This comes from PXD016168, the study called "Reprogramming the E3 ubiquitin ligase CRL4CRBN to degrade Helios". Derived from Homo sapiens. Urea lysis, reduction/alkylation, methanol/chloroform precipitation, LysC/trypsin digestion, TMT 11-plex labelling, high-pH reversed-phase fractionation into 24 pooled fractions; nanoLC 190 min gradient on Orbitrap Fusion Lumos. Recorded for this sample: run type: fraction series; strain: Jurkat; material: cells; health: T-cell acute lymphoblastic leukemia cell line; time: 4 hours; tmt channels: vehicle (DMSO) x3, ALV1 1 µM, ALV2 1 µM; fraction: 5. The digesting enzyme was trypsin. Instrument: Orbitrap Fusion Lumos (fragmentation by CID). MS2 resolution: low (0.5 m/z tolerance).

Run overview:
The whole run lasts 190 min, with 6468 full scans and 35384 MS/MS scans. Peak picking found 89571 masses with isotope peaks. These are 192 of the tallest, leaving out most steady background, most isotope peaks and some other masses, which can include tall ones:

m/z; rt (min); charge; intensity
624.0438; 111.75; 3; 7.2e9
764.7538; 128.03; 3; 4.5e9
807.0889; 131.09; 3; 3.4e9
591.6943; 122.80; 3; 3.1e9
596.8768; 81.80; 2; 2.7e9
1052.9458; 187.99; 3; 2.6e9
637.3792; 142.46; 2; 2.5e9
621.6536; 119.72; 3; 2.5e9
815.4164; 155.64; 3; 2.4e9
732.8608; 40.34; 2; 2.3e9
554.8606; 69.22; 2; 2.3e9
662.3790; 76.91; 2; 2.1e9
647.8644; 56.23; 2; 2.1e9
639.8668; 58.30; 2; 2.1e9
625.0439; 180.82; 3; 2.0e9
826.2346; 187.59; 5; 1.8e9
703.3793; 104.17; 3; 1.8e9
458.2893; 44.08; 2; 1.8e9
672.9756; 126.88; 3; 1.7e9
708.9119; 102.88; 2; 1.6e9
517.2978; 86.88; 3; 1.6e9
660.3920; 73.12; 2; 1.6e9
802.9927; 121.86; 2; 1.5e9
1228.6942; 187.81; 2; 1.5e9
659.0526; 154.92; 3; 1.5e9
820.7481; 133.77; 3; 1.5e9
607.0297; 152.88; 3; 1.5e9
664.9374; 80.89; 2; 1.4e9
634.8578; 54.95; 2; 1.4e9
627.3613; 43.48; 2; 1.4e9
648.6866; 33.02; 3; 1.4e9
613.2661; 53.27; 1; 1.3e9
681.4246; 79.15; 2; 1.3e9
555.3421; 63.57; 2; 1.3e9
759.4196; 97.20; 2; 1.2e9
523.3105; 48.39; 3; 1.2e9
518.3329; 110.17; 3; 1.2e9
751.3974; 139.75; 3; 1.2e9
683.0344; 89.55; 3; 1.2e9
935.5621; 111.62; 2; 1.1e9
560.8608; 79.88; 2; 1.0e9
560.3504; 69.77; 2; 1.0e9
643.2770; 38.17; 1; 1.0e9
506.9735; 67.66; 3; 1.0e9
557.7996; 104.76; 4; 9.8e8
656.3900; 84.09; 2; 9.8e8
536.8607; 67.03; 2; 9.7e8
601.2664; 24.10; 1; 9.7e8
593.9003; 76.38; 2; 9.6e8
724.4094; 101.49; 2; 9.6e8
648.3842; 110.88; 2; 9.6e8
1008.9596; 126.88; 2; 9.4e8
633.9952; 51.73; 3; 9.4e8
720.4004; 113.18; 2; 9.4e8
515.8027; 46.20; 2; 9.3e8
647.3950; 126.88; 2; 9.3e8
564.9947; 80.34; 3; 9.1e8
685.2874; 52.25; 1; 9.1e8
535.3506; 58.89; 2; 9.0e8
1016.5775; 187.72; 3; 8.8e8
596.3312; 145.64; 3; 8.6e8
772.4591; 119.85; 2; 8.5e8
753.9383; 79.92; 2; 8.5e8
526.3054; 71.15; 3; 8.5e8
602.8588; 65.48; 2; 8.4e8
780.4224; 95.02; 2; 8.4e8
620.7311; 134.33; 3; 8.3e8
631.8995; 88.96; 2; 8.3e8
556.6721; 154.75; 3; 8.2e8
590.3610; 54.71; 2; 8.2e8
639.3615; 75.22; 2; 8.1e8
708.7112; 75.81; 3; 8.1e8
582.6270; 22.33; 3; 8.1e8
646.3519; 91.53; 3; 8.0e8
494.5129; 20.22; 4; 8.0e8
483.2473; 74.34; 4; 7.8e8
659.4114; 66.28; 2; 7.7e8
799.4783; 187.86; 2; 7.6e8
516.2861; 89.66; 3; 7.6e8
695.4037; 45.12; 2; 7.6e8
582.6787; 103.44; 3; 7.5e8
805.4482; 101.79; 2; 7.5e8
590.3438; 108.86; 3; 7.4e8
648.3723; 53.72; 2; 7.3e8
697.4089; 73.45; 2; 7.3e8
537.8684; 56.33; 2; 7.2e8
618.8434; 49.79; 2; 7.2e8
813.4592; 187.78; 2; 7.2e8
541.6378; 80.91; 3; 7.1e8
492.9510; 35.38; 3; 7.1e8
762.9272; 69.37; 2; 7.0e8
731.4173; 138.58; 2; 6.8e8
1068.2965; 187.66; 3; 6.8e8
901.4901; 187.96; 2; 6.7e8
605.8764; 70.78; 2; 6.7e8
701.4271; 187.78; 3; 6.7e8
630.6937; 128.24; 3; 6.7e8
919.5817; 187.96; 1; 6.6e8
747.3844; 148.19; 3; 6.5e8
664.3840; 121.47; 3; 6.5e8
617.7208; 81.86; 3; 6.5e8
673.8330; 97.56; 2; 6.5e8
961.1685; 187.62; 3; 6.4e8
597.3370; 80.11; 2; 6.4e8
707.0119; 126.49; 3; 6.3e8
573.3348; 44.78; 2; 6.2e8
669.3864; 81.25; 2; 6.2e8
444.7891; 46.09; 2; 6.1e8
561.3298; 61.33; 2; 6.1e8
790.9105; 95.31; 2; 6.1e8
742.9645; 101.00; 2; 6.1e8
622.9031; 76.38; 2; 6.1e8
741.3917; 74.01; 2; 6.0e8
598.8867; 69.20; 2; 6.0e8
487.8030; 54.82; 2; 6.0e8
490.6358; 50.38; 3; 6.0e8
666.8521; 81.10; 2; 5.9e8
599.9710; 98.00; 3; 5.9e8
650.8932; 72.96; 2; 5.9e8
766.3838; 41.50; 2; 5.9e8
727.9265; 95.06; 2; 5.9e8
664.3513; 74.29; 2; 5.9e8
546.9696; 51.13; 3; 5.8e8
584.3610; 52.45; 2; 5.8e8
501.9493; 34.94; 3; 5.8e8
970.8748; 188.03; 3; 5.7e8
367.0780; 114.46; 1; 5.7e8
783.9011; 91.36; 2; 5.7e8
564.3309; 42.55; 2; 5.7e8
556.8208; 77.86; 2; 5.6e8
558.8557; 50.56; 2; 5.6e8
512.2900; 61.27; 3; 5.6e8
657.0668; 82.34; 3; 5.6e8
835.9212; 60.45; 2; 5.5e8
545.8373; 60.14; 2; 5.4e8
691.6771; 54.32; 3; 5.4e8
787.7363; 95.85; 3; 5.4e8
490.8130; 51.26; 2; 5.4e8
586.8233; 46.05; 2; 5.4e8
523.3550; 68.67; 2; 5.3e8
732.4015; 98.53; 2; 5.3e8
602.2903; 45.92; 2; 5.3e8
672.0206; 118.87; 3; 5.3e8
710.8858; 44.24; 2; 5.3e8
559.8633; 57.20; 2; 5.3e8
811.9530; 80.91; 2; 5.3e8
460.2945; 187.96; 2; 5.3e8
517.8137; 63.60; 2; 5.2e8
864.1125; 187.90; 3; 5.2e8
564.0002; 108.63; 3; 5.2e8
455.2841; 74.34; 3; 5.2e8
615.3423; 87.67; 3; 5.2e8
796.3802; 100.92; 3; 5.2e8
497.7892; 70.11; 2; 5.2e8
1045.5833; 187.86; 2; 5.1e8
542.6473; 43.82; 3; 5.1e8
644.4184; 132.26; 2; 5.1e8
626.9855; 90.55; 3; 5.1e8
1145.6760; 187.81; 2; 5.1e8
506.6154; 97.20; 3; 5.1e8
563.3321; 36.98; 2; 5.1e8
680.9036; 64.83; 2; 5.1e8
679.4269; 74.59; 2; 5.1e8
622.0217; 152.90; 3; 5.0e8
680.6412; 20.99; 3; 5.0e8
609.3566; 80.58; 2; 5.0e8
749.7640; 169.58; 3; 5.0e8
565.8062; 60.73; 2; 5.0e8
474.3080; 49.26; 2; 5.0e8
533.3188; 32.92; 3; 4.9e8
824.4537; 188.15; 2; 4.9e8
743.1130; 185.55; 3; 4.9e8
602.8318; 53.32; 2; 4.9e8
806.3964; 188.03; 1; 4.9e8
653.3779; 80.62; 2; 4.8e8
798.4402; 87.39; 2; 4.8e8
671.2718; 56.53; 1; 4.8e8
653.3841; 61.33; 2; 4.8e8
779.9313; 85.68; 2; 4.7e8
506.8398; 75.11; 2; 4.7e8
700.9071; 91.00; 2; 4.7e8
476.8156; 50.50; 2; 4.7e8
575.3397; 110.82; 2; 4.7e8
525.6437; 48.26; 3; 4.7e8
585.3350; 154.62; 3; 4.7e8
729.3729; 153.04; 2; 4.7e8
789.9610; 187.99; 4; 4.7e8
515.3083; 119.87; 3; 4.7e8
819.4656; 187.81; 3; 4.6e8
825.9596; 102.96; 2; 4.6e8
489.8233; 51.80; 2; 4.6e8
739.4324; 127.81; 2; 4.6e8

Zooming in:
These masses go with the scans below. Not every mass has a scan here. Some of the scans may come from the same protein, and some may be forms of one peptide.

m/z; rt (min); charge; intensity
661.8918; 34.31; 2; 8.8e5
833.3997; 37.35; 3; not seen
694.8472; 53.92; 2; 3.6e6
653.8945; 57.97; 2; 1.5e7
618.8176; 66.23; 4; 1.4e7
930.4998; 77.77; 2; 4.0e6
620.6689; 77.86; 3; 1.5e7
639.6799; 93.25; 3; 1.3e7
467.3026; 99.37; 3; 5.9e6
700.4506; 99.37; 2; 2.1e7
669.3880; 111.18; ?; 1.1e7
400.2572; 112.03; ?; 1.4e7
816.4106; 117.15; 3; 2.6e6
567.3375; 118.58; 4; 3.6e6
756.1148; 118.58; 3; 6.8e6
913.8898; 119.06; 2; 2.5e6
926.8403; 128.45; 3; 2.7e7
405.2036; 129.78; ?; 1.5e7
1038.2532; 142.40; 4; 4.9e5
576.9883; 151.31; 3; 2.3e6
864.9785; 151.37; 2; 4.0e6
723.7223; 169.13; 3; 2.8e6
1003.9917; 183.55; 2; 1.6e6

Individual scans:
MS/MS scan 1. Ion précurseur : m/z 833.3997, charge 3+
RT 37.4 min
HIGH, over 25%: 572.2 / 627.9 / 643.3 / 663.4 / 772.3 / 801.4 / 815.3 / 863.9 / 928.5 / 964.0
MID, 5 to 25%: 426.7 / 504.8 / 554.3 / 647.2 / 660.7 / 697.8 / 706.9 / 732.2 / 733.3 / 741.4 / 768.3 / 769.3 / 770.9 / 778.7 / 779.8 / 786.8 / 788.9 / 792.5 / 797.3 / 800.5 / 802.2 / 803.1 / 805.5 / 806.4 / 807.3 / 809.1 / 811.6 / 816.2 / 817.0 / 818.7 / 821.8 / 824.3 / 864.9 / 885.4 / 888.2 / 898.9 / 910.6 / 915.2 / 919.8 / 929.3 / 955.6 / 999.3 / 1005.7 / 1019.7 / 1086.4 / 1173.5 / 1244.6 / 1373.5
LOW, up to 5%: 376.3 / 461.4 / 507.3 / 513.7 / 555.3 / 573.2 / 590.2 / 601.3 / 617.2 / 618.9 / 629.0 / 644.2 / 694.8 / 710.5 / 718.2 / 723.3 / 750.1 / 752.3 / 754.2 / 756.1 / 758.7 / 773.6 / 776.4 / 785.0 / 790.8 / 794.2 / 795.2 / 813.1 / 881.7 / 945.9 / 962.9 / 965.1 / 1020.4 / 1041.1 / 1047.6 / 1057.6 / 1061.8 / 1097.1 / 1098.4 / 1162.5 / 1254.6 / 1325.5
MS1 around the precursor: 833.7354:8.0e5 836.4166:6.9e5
First choice: (+229.16)-NWAHNSSVEASSNLEAPGNER
Match confidence: 0.99
Protein: tRNA-specific adenosine deaminase 1 (ADAT1, Q9BUB4)
Interpreted peaks:
572.2 → y5
601.3 → b3
627.9 → b9++
643.3 → y6
644.2 → y6 isotope
663.4 → b10++
706.9 → b11++
741.4 → b12-H2O++
772.3 → y7
807.3 → b13++
815.3 → y16-NH3++ or y16-H2O++
824.3 → y16++ or a5
863.9 → b14++
885.4 → y8
928.5 → b15++
964.0 → b16++
999.3 → y9
1041.1 → b18++
1086.4 → y10
1162.5 → b20++
1173.5 → y11
1244.6 → y12
1254.6 → b9
1325.5 → b10
1373.5 → y13

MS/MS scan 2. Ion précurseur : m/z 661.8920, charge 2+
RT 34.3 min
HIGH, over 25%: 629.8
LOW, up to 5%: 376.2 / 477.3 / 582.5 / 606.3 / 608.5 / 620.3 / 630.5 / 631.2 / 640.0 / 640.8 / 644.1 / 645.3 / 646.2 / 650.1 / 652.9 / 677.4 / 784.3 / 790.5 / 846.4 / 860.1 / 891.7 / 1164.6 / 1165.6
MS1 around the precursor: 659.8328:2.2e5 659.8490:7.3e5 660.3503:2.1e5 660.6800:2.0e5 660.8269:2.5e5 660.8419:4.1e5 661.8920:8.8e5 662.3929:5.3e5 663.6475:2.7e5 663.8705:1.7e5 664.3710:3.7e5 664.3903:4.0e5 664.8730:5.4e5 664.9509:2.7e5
First choice: (+229.16)-GM(+15.99)VIAETK(+229.16)
Match confidence: 0.90
Protein: Golgin subfamily A member 4 (GOLGA4, Q13439)
Interpreted peaks:
376.2 → y1
477.3 → y2
606.3 → y3
652.9 → prec-H2O++
677.4 → y4
846.4 → b6

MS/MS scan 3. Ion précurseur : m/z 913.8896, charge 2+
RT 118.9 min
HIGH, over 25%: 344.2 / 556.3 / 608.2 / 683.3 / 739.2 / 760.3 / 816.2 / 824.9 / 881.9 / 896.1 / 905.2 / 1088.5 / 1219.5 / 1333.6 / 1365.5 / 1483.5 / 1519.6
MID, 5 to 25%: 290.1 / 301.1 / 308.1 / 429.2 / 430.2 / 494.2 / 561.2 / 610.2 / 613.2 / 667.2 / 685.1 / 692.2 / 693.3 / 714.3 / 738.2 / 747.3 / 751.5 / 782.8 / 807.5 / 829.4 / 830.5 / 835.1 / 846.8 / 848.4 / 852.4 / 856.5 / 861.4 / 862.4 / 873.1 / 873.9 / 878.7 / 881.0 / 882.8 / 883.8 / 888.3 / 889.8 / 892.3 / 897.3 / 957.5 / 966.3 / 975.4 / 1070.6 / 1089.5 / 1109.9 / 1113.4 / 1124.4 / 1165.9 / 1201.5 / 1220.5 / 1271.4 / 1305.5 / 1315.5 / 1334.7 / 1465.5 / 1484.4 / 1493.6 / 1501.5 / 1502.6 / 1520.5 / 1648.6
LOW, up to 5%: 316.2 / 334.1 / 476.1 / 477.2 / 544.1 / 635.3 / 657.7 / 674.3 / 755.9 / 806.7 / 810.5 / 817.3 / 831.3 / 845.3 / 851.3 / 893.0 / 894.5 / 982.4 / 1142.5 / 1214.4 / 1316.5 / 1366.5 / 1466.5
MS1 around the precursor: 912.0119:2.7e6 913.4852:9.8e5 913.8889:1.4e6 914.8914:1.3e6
First choice: (+229.16)-NPDGTM(+15.99)NLMNWEC(+57.02)
Match confidence: 0.99
Protein: SUMO-conjugating enzyme UBC9 (UBE2I, P63279)
Interpreted peaks:
290.1 → y2-H2O
308.1 → y2
316.2 → a1
344.2 → b1
476.1 → y3-H2O
494.2 → y3
556.3 → b3
608.2 → y4
613.2 → b4
714.3 → b5
739.2 → y5
852.4 → y6
861.4 → b6
862.4 → b6 isotope
905.2 → prec-H2O++
957.5 → b7-H2O
966.3 → y7
975.4 → b7
1070.6 → b8-H2O
1088.5 → b8
1089.5 → b8 isotope
1113.4 → y8
1201.5 → b9-H2O
1214.4 → y9
1219.5 → b9
1220.5 → b9 isotope
1271.4 → y10
1315.5 → b10-H2O
1333.6 → b10
1334.7 → b10 isotope
1465.5 → y12-H2O
1483.5 → y12
1484.4 → y12 isotope
1501.5 → b11-H2O
1519.6 → b11
1520.5 → b11 isotope
1648.6 → b12

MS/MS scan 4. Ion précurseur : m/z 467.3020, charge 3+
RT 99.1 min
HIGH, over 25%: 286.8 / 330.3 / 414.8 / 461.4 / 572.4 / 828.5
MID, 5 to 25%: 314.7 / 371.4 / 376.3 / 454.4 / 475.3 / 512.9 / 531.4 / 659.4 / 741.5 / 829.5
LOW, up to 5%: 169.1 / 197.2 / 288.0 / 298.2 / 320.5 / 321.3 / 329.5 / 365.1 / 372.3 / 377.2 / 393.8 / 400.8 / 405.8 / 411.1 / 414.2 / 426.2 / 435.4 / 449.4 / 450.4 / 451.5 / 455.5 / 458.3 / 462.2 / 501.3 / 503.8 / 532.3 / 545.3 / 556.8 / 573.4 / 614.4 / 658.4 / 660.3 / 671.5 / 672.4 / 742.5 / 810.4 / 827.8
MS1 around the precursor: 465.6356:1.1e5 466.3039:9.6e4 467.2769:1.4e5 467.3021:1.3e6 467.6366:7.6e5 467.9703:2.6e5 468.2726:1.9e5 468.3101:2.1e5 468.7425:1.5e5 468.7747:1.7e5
First choice: (+229.16)-TSLPLSPVK(+229.16)
Match confidence: 0.98
Protein: Ankyrin repeat and LEM domain-containing protein 2 (ANKLE2, Q86XL3)
Interpreted peaks:
286.8 → y3++
314.7 → b4++
330.3 → y4++
371.4 → b5++
376.3 → y1
377.2 → y1 isotope
405.8 → b6-H2O++
414.8 → b6++
426.2 → y6-H2O++
435.4 → y6++
454.4 → b7-H2O++
458.3 → y2-NH3
461.4 → prec-H2O+++
475.3 → y2
512.9 → b8++
531.4 → b3
532.3 → b3 isotope
572.4 → y3
573.4 → y3 isotope
659.4 → y4
660.3 → y4 isotope
741.5 → b5
742.5 → b5 isotope
828.5 → b6
829.5 → b6 isotope

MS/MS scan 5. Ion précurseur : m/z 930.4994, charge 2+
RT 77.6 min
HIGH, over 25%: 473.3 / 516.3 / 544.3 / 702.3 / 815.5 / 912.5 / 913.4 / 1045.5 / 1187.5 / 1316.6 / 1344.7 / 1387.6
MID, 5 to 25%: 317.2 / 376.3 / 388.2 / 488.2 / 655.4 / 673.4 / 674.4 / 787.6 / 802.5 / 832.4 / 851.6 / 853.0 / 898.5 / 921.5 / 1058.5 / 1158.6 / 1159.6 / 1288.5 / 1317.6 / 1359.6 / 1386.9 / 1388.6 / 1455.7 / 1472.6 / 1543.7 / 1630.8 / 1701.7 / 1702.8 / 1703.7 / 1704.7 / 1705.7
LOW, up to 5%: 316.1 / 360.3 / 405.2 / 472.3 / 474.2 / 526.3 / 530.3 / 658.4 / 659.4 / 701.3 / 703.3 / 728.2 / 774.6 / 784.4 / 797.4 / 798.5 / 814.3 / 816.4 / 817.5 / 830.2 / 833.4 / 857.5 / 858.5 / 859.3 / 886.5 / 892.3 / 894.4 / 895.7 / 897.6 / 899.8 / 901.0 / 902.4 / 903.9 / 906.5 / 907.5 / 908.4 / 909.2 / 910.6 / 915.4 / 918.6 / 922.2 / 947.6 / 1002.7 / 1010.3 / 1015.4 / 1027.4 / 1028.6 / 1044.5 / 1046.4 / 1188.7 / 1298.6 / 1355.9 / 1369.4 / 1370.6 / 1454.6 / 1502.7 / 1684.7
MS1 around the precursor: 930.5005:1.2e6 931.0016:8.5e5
First choice: (+229.16)-SAQWLDQEEAPK(+229.16)
Match confidence: 0.99
Protein: Histone-lysine N-methyltransferase SETMAR (SETMAR, Q53H47)
Interpreted peaks:
317.2 → b1
360.3 → a2
376.3 → y1
388.2 → b2
473.3 → y2
474.2 → y2 isotope
488.2 → a3
516.3 → b3
526.3 → y3-H2O
544.3 → y3
655.4 → y4-H2O
673.4 → y4
702.3 → b4
703.3 → b4 isotope
784.4 → y5-H2O
797.4 → b5-H2O
798.5 → b5-NH3
802.5 → y5
815.5 → b5
816.4 → b5 isotope
912.5 → b6-H2O
921.5 → prec-H2O++
1027.4 → y7-H2O
1028.6 → y7-H2O isotope
1045.5 → y7
1046.4 → y7 isotope
1058.5 → b7
1158.6 → y8
1187.5 → b8
1188.7 → b8 isotope
1298.6 → b9-H2O
1316.6 → b9
1317.6 → b9 isotope
1344.7 → y9
1359.6 → a10
1370.6 → b10-NH3
1387.6 → b10
1388.6 → b10 isotope
1455.7 → y10-NH3
1472.6 → y10
1543.7 → y11

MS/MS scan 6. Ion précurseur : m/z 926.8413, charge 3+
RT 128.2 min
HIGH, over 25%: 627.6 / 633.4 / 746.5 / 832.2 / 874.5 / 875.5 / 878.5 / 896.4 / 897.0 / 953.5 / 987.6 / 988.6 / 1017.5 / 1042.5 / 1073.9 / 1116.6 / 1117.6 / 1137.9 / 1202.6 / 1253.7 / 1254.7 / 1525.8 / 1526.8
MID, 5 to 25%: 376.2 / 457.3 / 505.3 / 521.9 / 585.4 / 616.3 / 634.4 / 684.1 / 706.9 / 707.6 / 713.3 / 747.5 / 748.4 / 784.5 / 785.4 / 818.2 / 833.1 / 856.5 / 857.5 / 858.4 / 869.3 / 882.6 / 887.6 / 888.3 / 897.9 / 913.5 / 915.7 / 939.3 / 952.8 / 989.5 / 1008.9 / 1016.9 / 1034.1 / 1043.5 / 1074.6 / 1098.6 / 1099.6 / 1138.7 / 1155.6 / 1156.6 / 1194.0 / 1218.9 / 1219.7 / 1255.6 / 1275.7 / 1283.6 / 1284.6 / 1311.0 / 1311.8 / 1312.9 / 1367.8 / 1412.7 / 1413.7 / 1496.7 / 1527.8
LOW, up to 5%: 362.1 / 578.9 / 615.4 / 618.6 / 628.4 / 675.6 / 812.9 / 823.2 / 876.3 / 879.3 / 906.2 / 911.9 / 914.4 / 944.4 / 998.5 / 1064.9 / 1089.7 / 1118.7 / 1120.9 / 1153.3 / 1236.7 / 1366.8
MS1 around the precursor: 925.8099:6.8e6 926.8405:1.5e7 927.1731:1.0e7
First choice: (+229.16)-LNQQAEELQEIHEIQLQEK(+229.16)
Match confidence: 0.99
Protein: Golgin subfamily A member 4 (GOLGA4, Q13439)
Interpreted peaks:
376.2 → y1
457.3 → b2
505.3 → y2
521.9 → b7++
585.4 → b3
615.4 → y3-H2O
616.3 → y3-NH3
627.6 → y8++
633.4 → y3
634.4 → y3 isotope
684.1 → y9++
706.9 → b10++
713.3 → b4
746.5 → y4
747.5 → y4 isotope
784.5 → b5
785.4 → b5 isotope
832.2 → b12++
856.5 → y5-H2O
857.5 → y5-NH3
858.4 → y5-NH3 isotope
869.3 → y12++
874.5 → y5
875.5 → y5 isotope
887.6 → b13-H2O++
896.4 → b13++
913.5 → b6
914.4 → b6 isotope
953.5 → b14++
987.6 → y6
988.6 → y6 isotope
1016.9 → b15++
1042.5 → b7
1043.5 → b7 isotope
1073.9 → b16++
1098.6 → y7-H2O
1116.6 → y7
1117.6 → y7 isotope
1137.9 → b17++
1155.6 → b8
1156.6 → b8 isotope
1202.6 → b18++
1218.9 → y18++
1236.7 → y8-NH3
1253.7 → y8
1254.7 → y8 isotope
1283.6 → b9
1366.8 → y9
1412.7 → b10
1413.7 → b10 isotope
1525.8 → b11

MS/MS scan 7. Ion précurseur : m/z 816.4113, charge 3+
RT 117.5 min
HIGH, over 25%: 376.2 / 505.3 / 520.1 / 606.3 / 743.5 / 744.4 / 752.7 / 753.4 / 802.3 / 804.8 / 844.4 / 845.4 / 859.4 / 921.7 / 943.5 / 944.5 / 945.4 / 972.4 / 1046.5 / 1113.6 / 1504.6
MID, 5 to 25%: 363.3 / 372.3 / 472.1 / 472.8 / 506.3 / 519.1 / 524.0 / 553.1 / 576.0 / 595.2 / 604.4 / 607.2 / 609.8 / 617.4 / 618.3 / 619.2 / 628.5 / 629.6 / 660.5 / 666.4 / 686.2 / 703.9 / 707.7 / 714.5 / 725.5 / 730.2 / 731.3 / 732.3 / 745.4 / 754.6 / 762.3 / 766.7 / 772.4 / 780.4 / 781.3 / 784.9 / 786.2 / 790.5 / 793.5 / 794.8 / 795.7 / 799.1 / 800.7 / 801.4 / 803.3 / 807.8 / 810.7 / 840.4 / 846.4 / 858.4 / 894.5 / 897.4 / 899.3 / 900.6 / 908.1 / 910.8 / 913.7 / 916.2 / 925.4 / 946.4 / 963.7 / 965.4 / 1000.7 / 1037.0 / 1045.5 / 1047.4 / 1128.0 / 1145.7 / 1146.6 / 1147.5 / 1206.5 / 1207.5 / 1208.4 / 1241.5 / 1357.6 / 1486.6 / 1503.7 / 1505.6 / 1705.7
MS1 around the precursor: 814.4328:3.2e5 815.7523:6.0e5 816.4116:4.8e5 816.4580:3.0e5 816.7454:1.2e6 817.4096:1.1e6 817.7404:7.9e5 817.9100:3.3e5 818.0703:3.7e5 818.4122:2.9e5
First choice: (+229.16)-QC(+57.02)VIN(+0.98)VPSLC(+57.02)GMDHTEK(+229.16)
Match confidence: 0.70
Protein: Protein kinase C alpha type (PRKCA, P17252), if the peptide is right
Interpreted peaks:
372.3 → y4++
376.2 → y1
505.3 → y2
506.3 → y2 isotope
524.0 → y7++
606.3 → y3
607.2 → y3 isotope
617.4 → b3
660.5 → y9++
703.9 → y10++
743.5 → y4
752.7 → y11++
802.3 → y12++
810.7 → prec-H2O+++
840.4 → y5-H2O
845.4 → b5
846.4 → b5 isotope
858.4 → y5
859.4 → y13++
916.2 → y14++
921.7 → b14++
944.5 → b6
945.4 → b6 isotope
965.4 → y15++
972.4 → b15++ or y6-NH3
1045.5 → y16++
1046.5 → y7
1047.4 → y7 isotope
1206.5 → y8
1486.6 → y11-NH3
1503.7 → y11

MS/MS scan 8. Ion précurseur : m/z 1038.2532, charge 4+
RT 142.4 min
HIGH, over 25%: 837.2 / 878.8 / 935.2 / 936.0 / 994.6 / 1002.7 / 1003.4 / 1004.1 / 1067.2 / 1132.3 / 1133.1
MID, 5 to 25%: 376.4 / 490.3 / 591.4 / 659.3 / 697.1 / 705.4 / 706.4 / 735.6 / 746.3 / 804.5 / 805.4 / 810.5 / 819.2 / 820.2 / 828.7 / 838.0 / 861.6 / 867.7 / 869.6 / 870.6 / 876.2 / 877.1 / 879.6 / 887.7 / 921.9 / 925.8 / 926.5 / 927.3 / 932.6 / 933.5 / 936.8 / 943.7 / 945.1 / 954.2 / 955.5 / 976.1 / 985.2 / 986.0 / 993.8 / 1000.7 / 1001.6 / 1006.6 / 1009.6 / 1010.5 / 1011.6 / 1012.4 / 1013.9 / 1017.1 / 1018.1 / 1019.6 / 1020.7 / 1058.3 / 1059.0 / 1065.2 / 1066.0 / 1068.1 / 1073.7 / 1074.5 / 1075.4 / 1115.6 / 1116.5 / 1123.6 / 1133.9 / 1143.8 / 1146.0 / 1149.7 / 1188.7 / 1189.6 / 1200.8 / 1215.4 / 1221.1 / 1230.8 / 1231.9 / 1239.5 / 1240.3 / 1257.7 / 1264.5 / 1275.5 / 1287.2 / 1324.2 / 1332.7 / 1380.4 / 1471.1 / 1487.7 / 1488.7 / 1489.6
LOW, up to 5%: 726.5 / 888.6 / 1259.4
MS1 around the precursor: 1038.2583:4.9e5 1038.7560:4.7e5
First choice: (+229.16)-C(+57.02)SGPNGQANGDTVNATLMQPGVN(+0.98)GPMGTNFQVNTNK(+229.16)
Match confidence: 0.55
Other possibilities: (+229.16)-C(+57.02)SGPNGQAN(+0.98)GDTVNATLMQPGVNGPMGTNFQVNTNK(+229.16) (confidence 0.15); (+229.16)-C(+57.02)SGPNGQANGDTVNATLMQPGVNGPMGTN(+0.98)FQVNTNK(+229.16) (confidence 0.05)
Protein: Trinucleotide repeat-containing gene 6A protein (TNRC6A, Q8NDV7), if the peptide is right
Interpreted peaks (first sequence):
376.4 → y1
490.3 → y2
591.4 → y3
705.4 → y4
804.5 → y5
805.4 → y5 isotope
837.2 → b15++
932.6 → y6
1000.7 → b18-H2O++
1001.6 → b8
1003.4 → y17++
1009.6 → b18++
1067.2 → y18++
1073.7 → b19++
1115.6 → b9
1123.6 → y19-H2O++
1257.7 → b23++
1332.7 → y23++
1487.7 → b13
1488.7 → b13 isotope

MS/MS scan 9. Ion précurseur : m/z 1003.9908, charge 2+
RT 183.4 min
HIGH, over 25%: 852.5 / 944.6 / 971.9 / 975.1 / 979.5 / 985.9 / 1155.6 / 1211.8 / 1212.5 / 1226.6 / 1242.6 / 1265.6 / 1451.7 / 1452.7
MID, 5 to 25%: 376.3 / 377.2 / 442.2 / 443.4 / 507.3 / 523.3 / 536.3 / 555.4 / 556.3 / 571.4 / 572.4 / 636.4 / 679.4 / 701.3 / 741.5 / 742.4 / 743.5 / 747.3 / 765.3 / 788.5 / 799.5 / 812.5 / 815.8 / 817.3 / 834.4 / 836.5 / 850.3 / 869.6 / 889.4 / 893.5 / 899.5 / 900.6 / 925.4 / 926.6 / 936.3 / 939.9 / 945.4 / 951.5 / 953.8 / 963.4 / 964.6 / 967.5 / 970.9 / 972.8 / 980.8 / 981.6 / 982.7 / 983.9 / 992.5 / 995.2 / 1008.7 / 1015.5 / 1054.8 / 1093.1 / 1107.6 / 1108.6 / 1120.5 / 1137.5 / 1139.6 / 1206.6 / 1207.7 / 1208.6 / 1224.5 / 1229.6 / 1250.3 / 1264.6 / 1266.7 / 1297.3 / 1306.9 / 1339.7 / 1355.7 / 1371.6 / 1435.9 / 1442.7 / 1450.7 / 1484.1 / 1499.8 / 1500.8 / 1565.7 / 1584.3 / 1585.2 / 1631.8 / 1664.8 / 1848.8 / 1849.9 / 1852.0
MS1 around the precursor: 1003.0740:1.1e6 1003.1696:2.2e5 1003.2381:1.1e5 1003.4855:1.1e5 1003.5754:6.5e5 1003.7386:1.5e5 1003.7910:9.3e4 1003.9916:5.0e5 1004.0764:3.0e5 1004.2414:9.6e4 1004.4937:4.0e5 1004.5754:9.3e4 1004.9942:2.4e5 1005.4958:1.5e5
First choice: NDFMGSLSFGVSELM(+15.99)K(+229.16)
Match confidence: 0.99
Protein: Protein kinase C alpha type (PRKCA, P17252)
Interpreted peaks:
376.3 → y1
377.2 → b3
523.3 → y2
636.4 → y3
747.3 → b7-H2O
765.3 → b7 or y4
834.4 → b8-H2O
852.5 → y5
951.5 → y6
995.2 → prec-H2O++
1008.7 → y7
1137.5 → b11-H2O
1155.6 → y8 or b11
1224.5 → b12-H2O
1242.6 → y9
1355.7 → y10
1371.6 → b13
1442.7 → y11
1499.8 → y12
1500.8 → y12 isotope
1631.8 → b15

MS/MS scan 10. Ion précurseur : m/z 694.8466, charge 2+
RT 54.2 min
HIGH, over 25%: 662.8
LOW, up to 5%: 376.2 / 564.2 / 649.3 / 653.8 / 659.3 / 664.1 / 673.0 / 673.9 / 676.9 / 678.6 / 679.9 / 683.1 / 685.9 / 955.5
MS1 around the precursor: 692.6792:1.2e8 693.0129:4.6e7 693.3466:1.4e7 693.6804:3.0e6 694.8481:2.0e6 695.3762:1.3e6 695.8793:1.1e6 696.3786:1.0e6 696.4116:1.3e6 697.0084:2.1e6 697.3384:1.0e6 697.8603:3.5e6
First choice: (+229.16)-GM(+15.99)GLGFTSSMR
Match confidence: 0.60
Protein: Arginine/serine-rich coiled-coil protein 2 (RSRC2, Q7L4I2), if the peptide is right
Interpreted peaks:
685.9 → prec-H2O++

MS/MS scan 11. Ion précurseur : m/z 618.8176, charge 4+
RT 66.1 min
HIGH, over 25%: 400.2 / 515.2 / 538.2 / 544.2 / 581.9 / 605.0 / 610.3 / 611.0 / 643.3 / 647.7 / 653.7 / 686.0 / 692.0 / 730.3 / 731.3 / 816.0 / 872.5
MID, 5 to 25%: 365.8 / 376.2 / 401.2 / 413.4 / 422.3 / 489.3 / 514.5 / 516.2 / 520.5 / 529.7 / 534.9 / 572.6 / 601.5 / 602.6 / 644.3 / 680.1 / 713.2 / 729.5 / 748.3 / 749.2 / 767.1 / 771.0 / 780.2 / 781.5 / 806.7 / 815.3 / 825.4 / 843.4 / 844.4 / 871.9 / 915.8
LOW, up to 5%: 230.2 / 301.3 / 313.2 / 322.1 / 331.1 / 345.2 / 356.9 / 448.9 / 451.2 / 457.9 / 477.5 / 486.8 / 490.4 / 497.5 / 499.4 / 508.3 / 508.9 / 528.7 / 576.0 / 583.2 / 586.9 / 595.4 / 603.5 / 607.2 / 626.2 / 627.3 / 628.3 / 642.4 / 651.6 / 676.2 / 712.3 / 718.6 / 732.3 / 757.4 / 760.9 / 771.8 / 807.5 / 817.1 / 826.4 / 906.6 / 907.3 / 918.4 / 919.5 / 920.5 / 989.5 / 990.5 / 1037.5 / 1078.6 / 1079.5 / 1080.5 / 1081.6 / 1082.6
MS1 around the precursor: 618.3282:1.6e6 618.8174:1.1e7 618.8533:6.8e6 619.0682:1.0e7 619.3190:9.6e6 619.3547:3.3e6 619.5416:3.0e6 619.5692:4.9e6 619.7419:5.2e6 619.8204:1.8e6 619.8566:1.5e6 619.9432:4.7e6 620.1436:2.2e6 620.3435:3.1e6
First choice: (+229.16)-LSSFYHHEAGVTALSQDPQR
Match confidence: 0.99
Protein: Ankyrin repeat and LEM domain-containing protein 2 (ANKLE2, Q86XL3)
Interpreted peaks:
365.8 → y6++
400.2 → y3
401.2 → y3 isotope
489.3 → a3
515.2 → y4
516.2 → y4 isotope
520.5 → b12+++
544.2 → b13+++
581.9 → b14+++
611.0 → b15+++
643.3 → y5
644.3 → y5 isotope
653.7 → b16+++
692.0 → b17+++
729.5 → b11++
730.3 → y6
731.3 → y6 isotope
767.1 → b19+++
771.0 → b12-H2O++
780.2 → b12++
806.7 → b13-H2O++
815.3 → b13++
825.4 → y7-H2O
843.4 → y7
844.4 → y7 isotope
871.9 → b14++

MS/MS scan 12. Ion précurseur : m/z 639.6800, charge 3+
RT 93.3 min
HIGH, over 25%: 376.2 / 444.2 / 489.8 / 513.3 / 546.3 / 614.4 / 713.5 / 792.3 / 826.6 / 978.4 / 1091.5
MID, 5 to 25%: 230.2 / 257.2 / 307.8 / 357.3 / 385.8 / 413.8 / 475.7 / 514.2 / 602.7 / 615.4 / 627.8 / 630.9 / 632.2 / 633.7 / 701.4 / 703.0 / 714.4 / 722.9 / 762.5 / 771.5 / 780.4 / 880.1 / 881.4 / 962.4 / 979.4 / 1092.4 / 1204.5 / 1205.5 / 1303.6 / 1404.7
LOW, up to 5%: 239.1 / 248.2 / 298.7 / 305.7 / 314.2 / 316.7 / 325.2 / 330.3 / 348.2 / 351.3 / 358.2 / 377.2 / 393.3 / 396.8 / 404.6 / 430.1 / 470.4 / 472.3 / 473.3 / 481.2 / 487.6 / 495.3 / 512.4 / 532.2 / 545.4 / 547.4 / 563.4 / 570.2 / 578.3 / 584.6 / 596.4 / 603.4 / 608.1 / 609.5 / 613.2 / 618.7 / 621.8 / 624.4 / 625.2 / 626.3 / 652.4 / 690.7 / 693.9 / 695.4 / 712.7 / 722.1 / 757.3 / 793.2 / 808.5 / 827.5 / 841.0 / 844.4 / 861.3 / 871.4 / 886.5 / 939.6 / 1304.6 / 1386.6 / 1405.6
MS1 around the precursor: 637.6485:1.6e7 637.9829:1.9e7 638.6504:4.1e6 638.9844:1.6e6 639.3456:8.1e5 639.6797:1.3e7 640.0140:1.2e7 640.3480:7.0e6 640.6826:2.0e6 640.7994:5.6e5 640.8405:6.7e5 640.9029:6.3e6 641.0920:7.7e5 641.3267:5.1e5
First choice: (+229.16)-QNC(+57.02)C(+57.02)WLLVTHK(+229.16)
Match confidence: 0.99
Protein: tRNA wybutosine-synthesizing protein 3 homolog (TYW3, Q6IPR3)
Interpreted peaks:
257.2 → y2++
357.3 → y4++
376.2 → y1
377.2 → y1 isotope
413.8 → y5++
444.2 → a2
470.4 → y6++
472.3 → b2
489.8 → b5++
495.3 → y2-H2O
513.3 → y2
514.2 → y2 isotope
546.3 → b6++
563.4 → y7++
596.4 → y3-H2O
602.7 → b7++
614.4 → y3
615.4 → y3 isotope
632.2 → b3
633.7 → prec-H2O+++
652.4 → b8++
693.9 → b9-H2O++
695.4 → y4-H2O
703.0 → b9++
713.5 → y4
762.5 → b10-H2O++
780.4 → y10++
792.3 → b4
793.2 → b4 isotope
808.5 → y5-H2O
826.6 → y5
827.5 → y5 isotope
939.6 → y6
978.4 → b5
979.4 → b5 isotope
1091.5 → b6
1092.4 → b6 isotope
1204.5 → b7
1205.5 → b7 isotope
1303.6 → b8
1304.6 → b8 isotope
1404.7 → b9
1405.6 → b9 isotope

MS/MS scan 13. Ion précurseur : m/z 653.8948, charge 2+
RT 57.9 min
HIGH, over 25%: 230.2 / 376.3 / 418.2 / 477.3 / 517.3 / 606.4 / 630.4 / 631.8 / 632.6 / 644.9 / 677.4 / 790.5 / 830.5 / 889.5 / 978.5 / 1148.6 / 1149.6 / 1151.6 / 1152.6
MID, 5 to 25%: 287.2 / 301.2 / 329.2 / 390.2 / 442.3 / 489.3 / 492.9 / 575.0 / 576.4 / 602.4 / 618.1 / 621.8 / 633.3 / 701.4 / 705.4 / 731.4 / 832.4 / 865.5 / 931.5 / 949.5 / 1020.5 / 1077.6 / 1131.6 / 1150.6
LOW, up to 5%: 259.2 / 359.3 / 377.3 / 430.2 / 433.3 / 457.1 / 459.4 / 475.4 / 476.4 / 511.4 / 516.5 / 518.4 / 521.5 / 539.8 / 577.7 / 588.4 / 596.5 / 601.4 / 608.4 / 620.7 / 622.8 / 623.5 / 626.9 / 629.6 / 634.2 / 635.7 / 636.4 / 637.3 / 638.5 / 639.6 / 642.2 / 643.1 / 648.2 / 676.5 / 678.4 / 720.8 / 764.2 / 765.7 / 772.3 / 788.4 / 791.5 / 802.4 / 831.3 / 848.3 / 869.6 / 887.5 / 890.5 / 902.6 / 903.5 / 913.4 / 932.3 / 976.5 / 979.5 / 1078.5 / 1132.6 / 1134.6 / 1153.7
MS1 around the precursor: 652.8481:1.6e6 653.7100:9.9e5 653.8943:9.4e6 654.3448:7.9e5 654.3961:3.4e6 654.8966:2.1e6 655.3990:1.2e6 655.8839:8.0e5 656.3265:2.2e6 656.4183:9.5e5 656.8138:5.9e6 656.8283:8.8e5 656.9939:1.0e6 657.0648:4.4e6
Compared with scan 2, the neutral mass is about 15.99 Da lighter. Recurring here: scan 2's y1, y2, y3 and y4. Shifted by that mass: scan 2's b6 to 830.5.
First choice: (+229.16)-GMVIAETK(+229.16)
Match confidence: 0.99
Protein: Golgin subfamily A member 4 (GOLGA4, Q13439)
Interpreted peaks:
259.2 → a1
287.2 → b1
376.3 → y1
377.3 → y1 isotope
390.2 → a2
418.2 → b2
477.3 → y2
489.3 → a3
517.3 → b3
518.4 → b3 isotope
588.4 → y3-H2O
602.4 → a4
606.4 → y3
630.4 → b4
644.9 → prec-H2O++
677.4 → y4
678.4 → y4 isotope
701.4 → b5
790.5 → y5
791.5 → y5 isotope
802.4 → a6
830.5 → b6
831.3 → b6 isotope
889.5 → y6
890.5 → y6 isotope
913.4 → b7-H2O
931.5 → b7
932.3 → b7 isotope
1020.5 → y7

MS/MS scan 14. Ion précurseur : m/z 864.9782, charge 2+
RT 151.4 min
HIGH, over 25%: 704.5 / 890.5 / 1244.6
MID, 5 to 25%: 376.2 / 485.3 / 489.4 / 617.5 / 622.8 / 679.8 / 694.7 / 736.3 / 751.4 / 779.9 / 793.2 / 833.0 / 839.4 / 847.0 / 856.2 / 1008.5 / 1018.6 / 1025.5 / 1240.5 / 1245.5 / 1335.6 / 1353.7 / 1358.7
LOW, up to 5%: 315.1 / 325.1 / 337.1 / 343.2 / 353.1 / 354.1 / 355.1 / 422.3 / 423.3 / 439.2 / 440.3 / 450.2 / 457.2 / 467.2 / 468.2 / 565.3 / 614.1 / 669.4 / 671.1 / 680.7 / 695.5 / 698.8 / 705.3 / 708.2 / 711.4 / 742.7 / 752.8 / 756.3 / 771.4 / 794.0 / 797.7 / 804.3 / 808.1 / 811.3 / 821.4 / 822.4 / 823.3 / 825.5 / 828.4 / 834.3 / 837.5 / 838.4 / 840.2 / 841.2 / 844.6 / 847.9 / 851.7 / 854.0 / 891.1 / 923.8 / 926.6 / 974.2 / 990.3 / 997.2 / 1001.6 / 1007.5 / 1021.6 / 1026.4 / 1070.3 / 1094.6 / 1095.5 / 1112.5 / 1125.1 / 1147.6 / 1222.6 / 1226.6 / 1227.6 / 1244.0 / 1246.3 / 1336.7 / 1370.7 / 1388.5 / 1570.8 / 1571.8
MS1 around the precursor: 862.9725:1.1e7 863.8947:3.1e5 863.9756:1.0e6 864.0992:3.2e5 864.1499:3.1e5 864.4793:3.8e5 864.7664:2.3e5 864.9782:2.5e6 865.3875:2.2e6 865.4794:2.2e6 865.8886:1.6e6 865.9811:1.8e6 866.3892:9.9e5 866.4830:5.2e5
First choice: GISLNPEQWSQLK(+229.16)
Match confidence: 0.99
Protein: Activated RNA polymerase II transcriptional coactivator p15 (SUB1, P53999)
Interpreted peaks:
353.1 → b4-H2O
376.2 → y1
457.2 → a5
467.2 → b5-H2O
468.2 → b5-NH3
485.3 → b5
489.4 → y2
617.5 → y3
622.8 → y8++
679.8 → y9++
704.5 → y4
711.4 → b7
736.3 → y10++
779.9 → y11++
821.4 → b8-H2O
822.4 → b8-NH3
823.3 → b8-NH3 isotope
839.4 → b8
840.2 → b8 isotope
856.2 → prec-H2O++
890.5 → y5
1007.5 → b9-H2O
1008.5 → b9-NH3
1018.6 → y6
1025.5 → b9
1026.4 → b9 isotope
1112.5 → b10
1147.6 → y7
1222.6 → b11-H2O
1227.6 → y8-NH3
1240.5 → b11
1244.6 → y8
1245.5 → y8 isotope
1335.6 → b12-H2O
1353.7 → b12
1358.7 → y9

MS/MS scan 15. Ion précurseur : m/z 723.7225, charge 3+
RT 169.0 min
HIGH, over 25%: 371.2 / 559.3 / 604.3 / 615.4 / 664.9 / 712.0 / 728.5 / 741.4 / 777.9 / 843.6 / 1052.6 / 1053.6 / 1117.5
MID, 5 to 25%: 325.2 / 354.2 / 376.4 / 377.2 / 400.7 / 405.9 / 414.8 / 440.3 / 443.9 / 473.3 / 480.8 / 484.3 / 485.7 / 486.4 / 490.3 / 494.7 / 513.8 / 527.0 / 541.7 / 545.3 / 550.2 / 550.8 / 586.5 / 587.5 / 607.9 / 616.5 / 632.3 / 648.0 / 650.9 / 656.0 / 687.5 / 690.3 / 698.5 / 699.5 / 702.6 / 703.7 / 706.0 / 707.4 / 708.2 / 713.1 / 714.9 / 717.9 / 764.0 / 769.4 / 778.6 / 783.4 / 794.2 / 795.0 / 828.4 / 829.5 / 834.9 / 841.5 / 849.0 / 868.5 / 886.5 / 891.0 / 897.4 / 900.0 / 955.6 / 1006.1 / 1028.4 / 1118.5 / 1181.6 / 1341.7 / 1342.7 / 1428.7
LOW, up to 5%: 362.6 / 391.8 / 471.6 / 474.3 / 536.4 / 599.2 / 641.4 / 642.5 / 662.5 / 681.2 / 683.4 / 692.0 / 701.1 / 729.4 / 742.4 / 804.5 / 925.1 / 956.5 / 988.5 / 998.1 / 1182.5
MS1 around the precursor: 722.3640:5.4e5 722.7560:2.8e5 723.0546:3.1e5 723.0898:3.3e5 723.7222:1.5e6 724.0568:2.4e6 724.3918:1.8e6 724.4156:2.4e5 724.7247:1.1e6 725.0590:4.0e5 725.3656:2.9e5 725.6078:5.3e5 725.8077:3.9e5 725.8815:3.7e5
First choice: (+229.16)-FLNHSC(+57.02)EPNLLMIPVR
Match confidence: 0.99
Protein: Histone-lysine N-methyltransferase SETMAR (SETMAR, Q53H47)
Interpreted peaks:
354.2 → y3-NH3
371.2 → y3
414.8 → b5++
484.3 → y4
490.3 → b2
494.7 → b6++
527.0 → y9++
559.3 → b7++
604.3 → b3
607.9 → b8++
615.4 → y5
616.5 → y5 isotope
656.0 → b9-H2O++
664.9 → b9++
706.0 → y12-H2O++
714.9 → y12++
728.5 → y6
729.4 → y6 isotope
741.4 → b4
742.4 → b4 isotope
777.9 → b11++
783.4 → y13++
828.4 → b5
829.5 → b5 isotope
841.5 → y7
843.6 → b12++
900.0 → b13++
955.6 → y8
956.5 → y8 isotope
988.5 → b6
998.1 → b15++
1052.6 → y9
1053.6 → y9 isotope
1117.5 → b7
1118.5 → b7 isotope
1181.6 → y10
1182.5 → y10 isotope
1341.7 → y11
1342.7 → y11 isotope
1428.7 → y12

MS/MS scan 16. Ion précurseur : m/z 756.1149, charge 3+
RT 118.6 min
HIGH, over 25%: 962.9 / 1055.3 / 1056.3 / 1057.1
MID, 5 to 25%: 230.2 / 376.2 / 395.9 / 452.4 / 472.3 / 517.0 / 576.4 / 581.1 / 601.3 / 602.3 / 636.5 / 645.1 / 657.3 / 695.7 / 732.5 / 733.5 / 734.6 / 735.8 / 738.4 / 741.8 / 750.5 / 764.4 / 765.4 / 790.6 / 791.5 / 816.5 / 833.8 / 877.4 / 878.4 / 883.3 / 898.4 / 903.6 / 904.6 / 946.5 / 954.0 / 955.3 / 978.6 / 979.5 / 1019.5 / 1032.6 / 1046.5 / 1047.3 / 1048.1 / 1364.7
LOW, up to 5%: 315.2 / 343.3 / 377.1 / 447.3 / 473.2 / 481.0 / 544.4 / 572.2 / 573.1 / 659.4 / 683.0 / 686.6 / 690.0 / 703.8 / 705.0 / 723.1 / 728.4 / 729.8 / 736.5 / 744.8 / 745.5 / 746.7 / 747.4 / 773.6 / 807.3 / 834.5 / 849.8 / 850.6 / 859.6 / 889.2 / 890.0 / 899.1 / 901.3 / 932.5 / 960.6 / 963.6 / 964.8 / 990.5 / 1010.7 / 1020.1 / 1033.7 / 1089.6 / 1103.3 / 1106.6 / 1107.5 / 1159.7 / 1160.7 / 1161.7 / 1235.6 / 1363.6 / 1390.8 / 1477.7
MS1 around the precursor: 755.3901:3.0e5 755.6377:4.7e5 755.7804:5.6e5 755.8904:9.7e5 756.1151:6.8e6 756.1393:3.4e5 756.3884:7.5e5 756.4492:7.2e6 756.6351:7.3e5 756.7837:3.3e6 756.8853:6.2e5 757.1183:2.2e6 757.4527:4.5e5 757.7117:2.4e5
First choice: (+229.16)-LEEYLTQQEIGK(+229.16)K(+229.16)
Match confidence: 0.99
Protein: Ankyrin repeat and LEM domain-containing protein 2 (ANKLE2, Q86XL3)
Interpreted peaks:
315.2 → a1
343.3 → b1
376.2 → y1
377.1 → y1 isotope
452.4 → y4++
472.3 → b2
473.2 → b2 isotope
517.0 → y5++
581.1 → y6++
601.3 → b3
602.3 → b3 isotope
695.7 → y8++
764.4 → b4
790.6 → y3
791.5 → y3 isotope
833.8 → y10++
877.4 → b5
898.4 → y11++
903.6 → y4
946.5 → b12++
962.9 → y12++
978.6 → b6
979.5 → b6 isotope
1032.6 → y5
1033.7 → y5 isotope
1106.6 → b7
1160.7 → y6
1161.7 → y6 isotope
1363.6 → b9

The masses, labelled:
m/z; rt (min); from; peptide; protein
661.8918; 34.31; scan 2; (+229.16)-GM(+15.99)VIAETK(+229.16); GOLGA4
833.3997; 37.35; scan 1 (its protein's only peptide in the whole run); (+229.16)-NWAHNSSVEASSNLEAPGNER; ADAT1 (rests on one peptide)
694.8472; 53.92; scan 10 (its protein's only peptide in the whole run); (+229.16)-GM(+15.99)GLGFTSSMR (uncertain); RSRC2, if the peptide is right (rests on one peptide)
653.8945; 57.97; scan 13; (+229.16)-GMVIAETK(+229.16); GOLGA4
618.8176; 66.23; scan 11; (+229.16)-LSSFYHHEAGVTALSQDPQR; ANKLE2
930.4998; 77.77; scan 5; (+229.16)-SAQWLDQEEAPK(+229.16); SETMAR
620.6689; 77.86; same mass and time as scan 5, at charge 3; (+229.16)-SAQWLDQEEAPK(+229.16); SETMAR
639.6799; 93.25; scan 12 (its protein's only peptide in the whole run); (+229.16)-QNC(+57.02)C(+57.02)WLLVTHK(+229.16); TYW3 (rests on one peptide)
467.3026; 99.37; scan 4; (+229.16)-TSLPLSPVK(+229.16); ANKLE2
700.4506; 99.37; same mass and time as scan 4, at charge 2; (+229.16)-TSLPLSPVK(+229.16); ANKLE2
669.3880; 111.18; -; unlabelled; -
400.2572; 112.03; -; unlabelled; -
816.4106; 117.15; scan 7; (+229.16)-QC(+57.02)VIN(+0.98)VPSLC(+57.02)GMDHTEK(+229.16) (uncertain); PRKCA, if the peptide is right
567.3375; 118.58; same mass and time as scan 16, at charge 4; (+229.16)-LEEYLTQQEIGK(+229.16)K(+229.16); ANKLE2
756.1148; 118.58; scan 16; (+229.16)-LEEYLTQQEIGK(+229.16)K(+229.16); ANKLE2
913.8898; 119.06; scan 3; (+229.16)-NPDGTM(+15.99)NLMNWEC(+57.02); UBE2I
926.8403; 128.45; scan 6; (+229.16)-LNQQAEELQEIHEIQLQEK(+229.16); GOLGA4
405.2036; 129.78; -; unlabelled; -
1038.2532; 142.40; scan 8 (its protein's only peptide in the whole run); (+229.16)-C(+57.02)SGPNGQANGDTVNATLMQPGVN(+0.98)GPMGTNFQVNTNK(+229.16) (uncertain); TNRC6A, if the peptide is right (rests on one peptide)
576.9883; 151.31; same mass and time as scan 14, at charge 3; GISLNPEQWSQLK(+229.16); SUB1
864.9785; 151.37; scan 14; GISLNPEQWSQLK(+229.16); SUB1
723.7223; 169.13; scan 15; (+229.16)-FLNHSC(+57.02)EPNLLMIPVR; SETMAR
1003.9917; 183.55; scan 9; NDFMGSLSFGVSELM(+15.99)K(+229.16); PRKCA

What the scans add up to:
- Scans 2, 6 and 13: 2 peptides of Golgin subfamily A member 4 (GOLGA4, Q13439). These scans cover residues 363-370 and 1051-1069 of its 2230 residues.
- Scans 4, 11 and 16: 3 peptides of Ankyrin repeat and LEM domain-containing protein 2 (ANKLE2, Q86XL3). These scans cover residues 117-136, 263-271 and 599-611 of its 938 residues.
- Scans 5 and 15: 2 peptides of Histone-lysine N-methyltransferase SETMAR (SETMAR, Q53H47). These scans cover residues 221-236 and 508-519 of its 684 residues.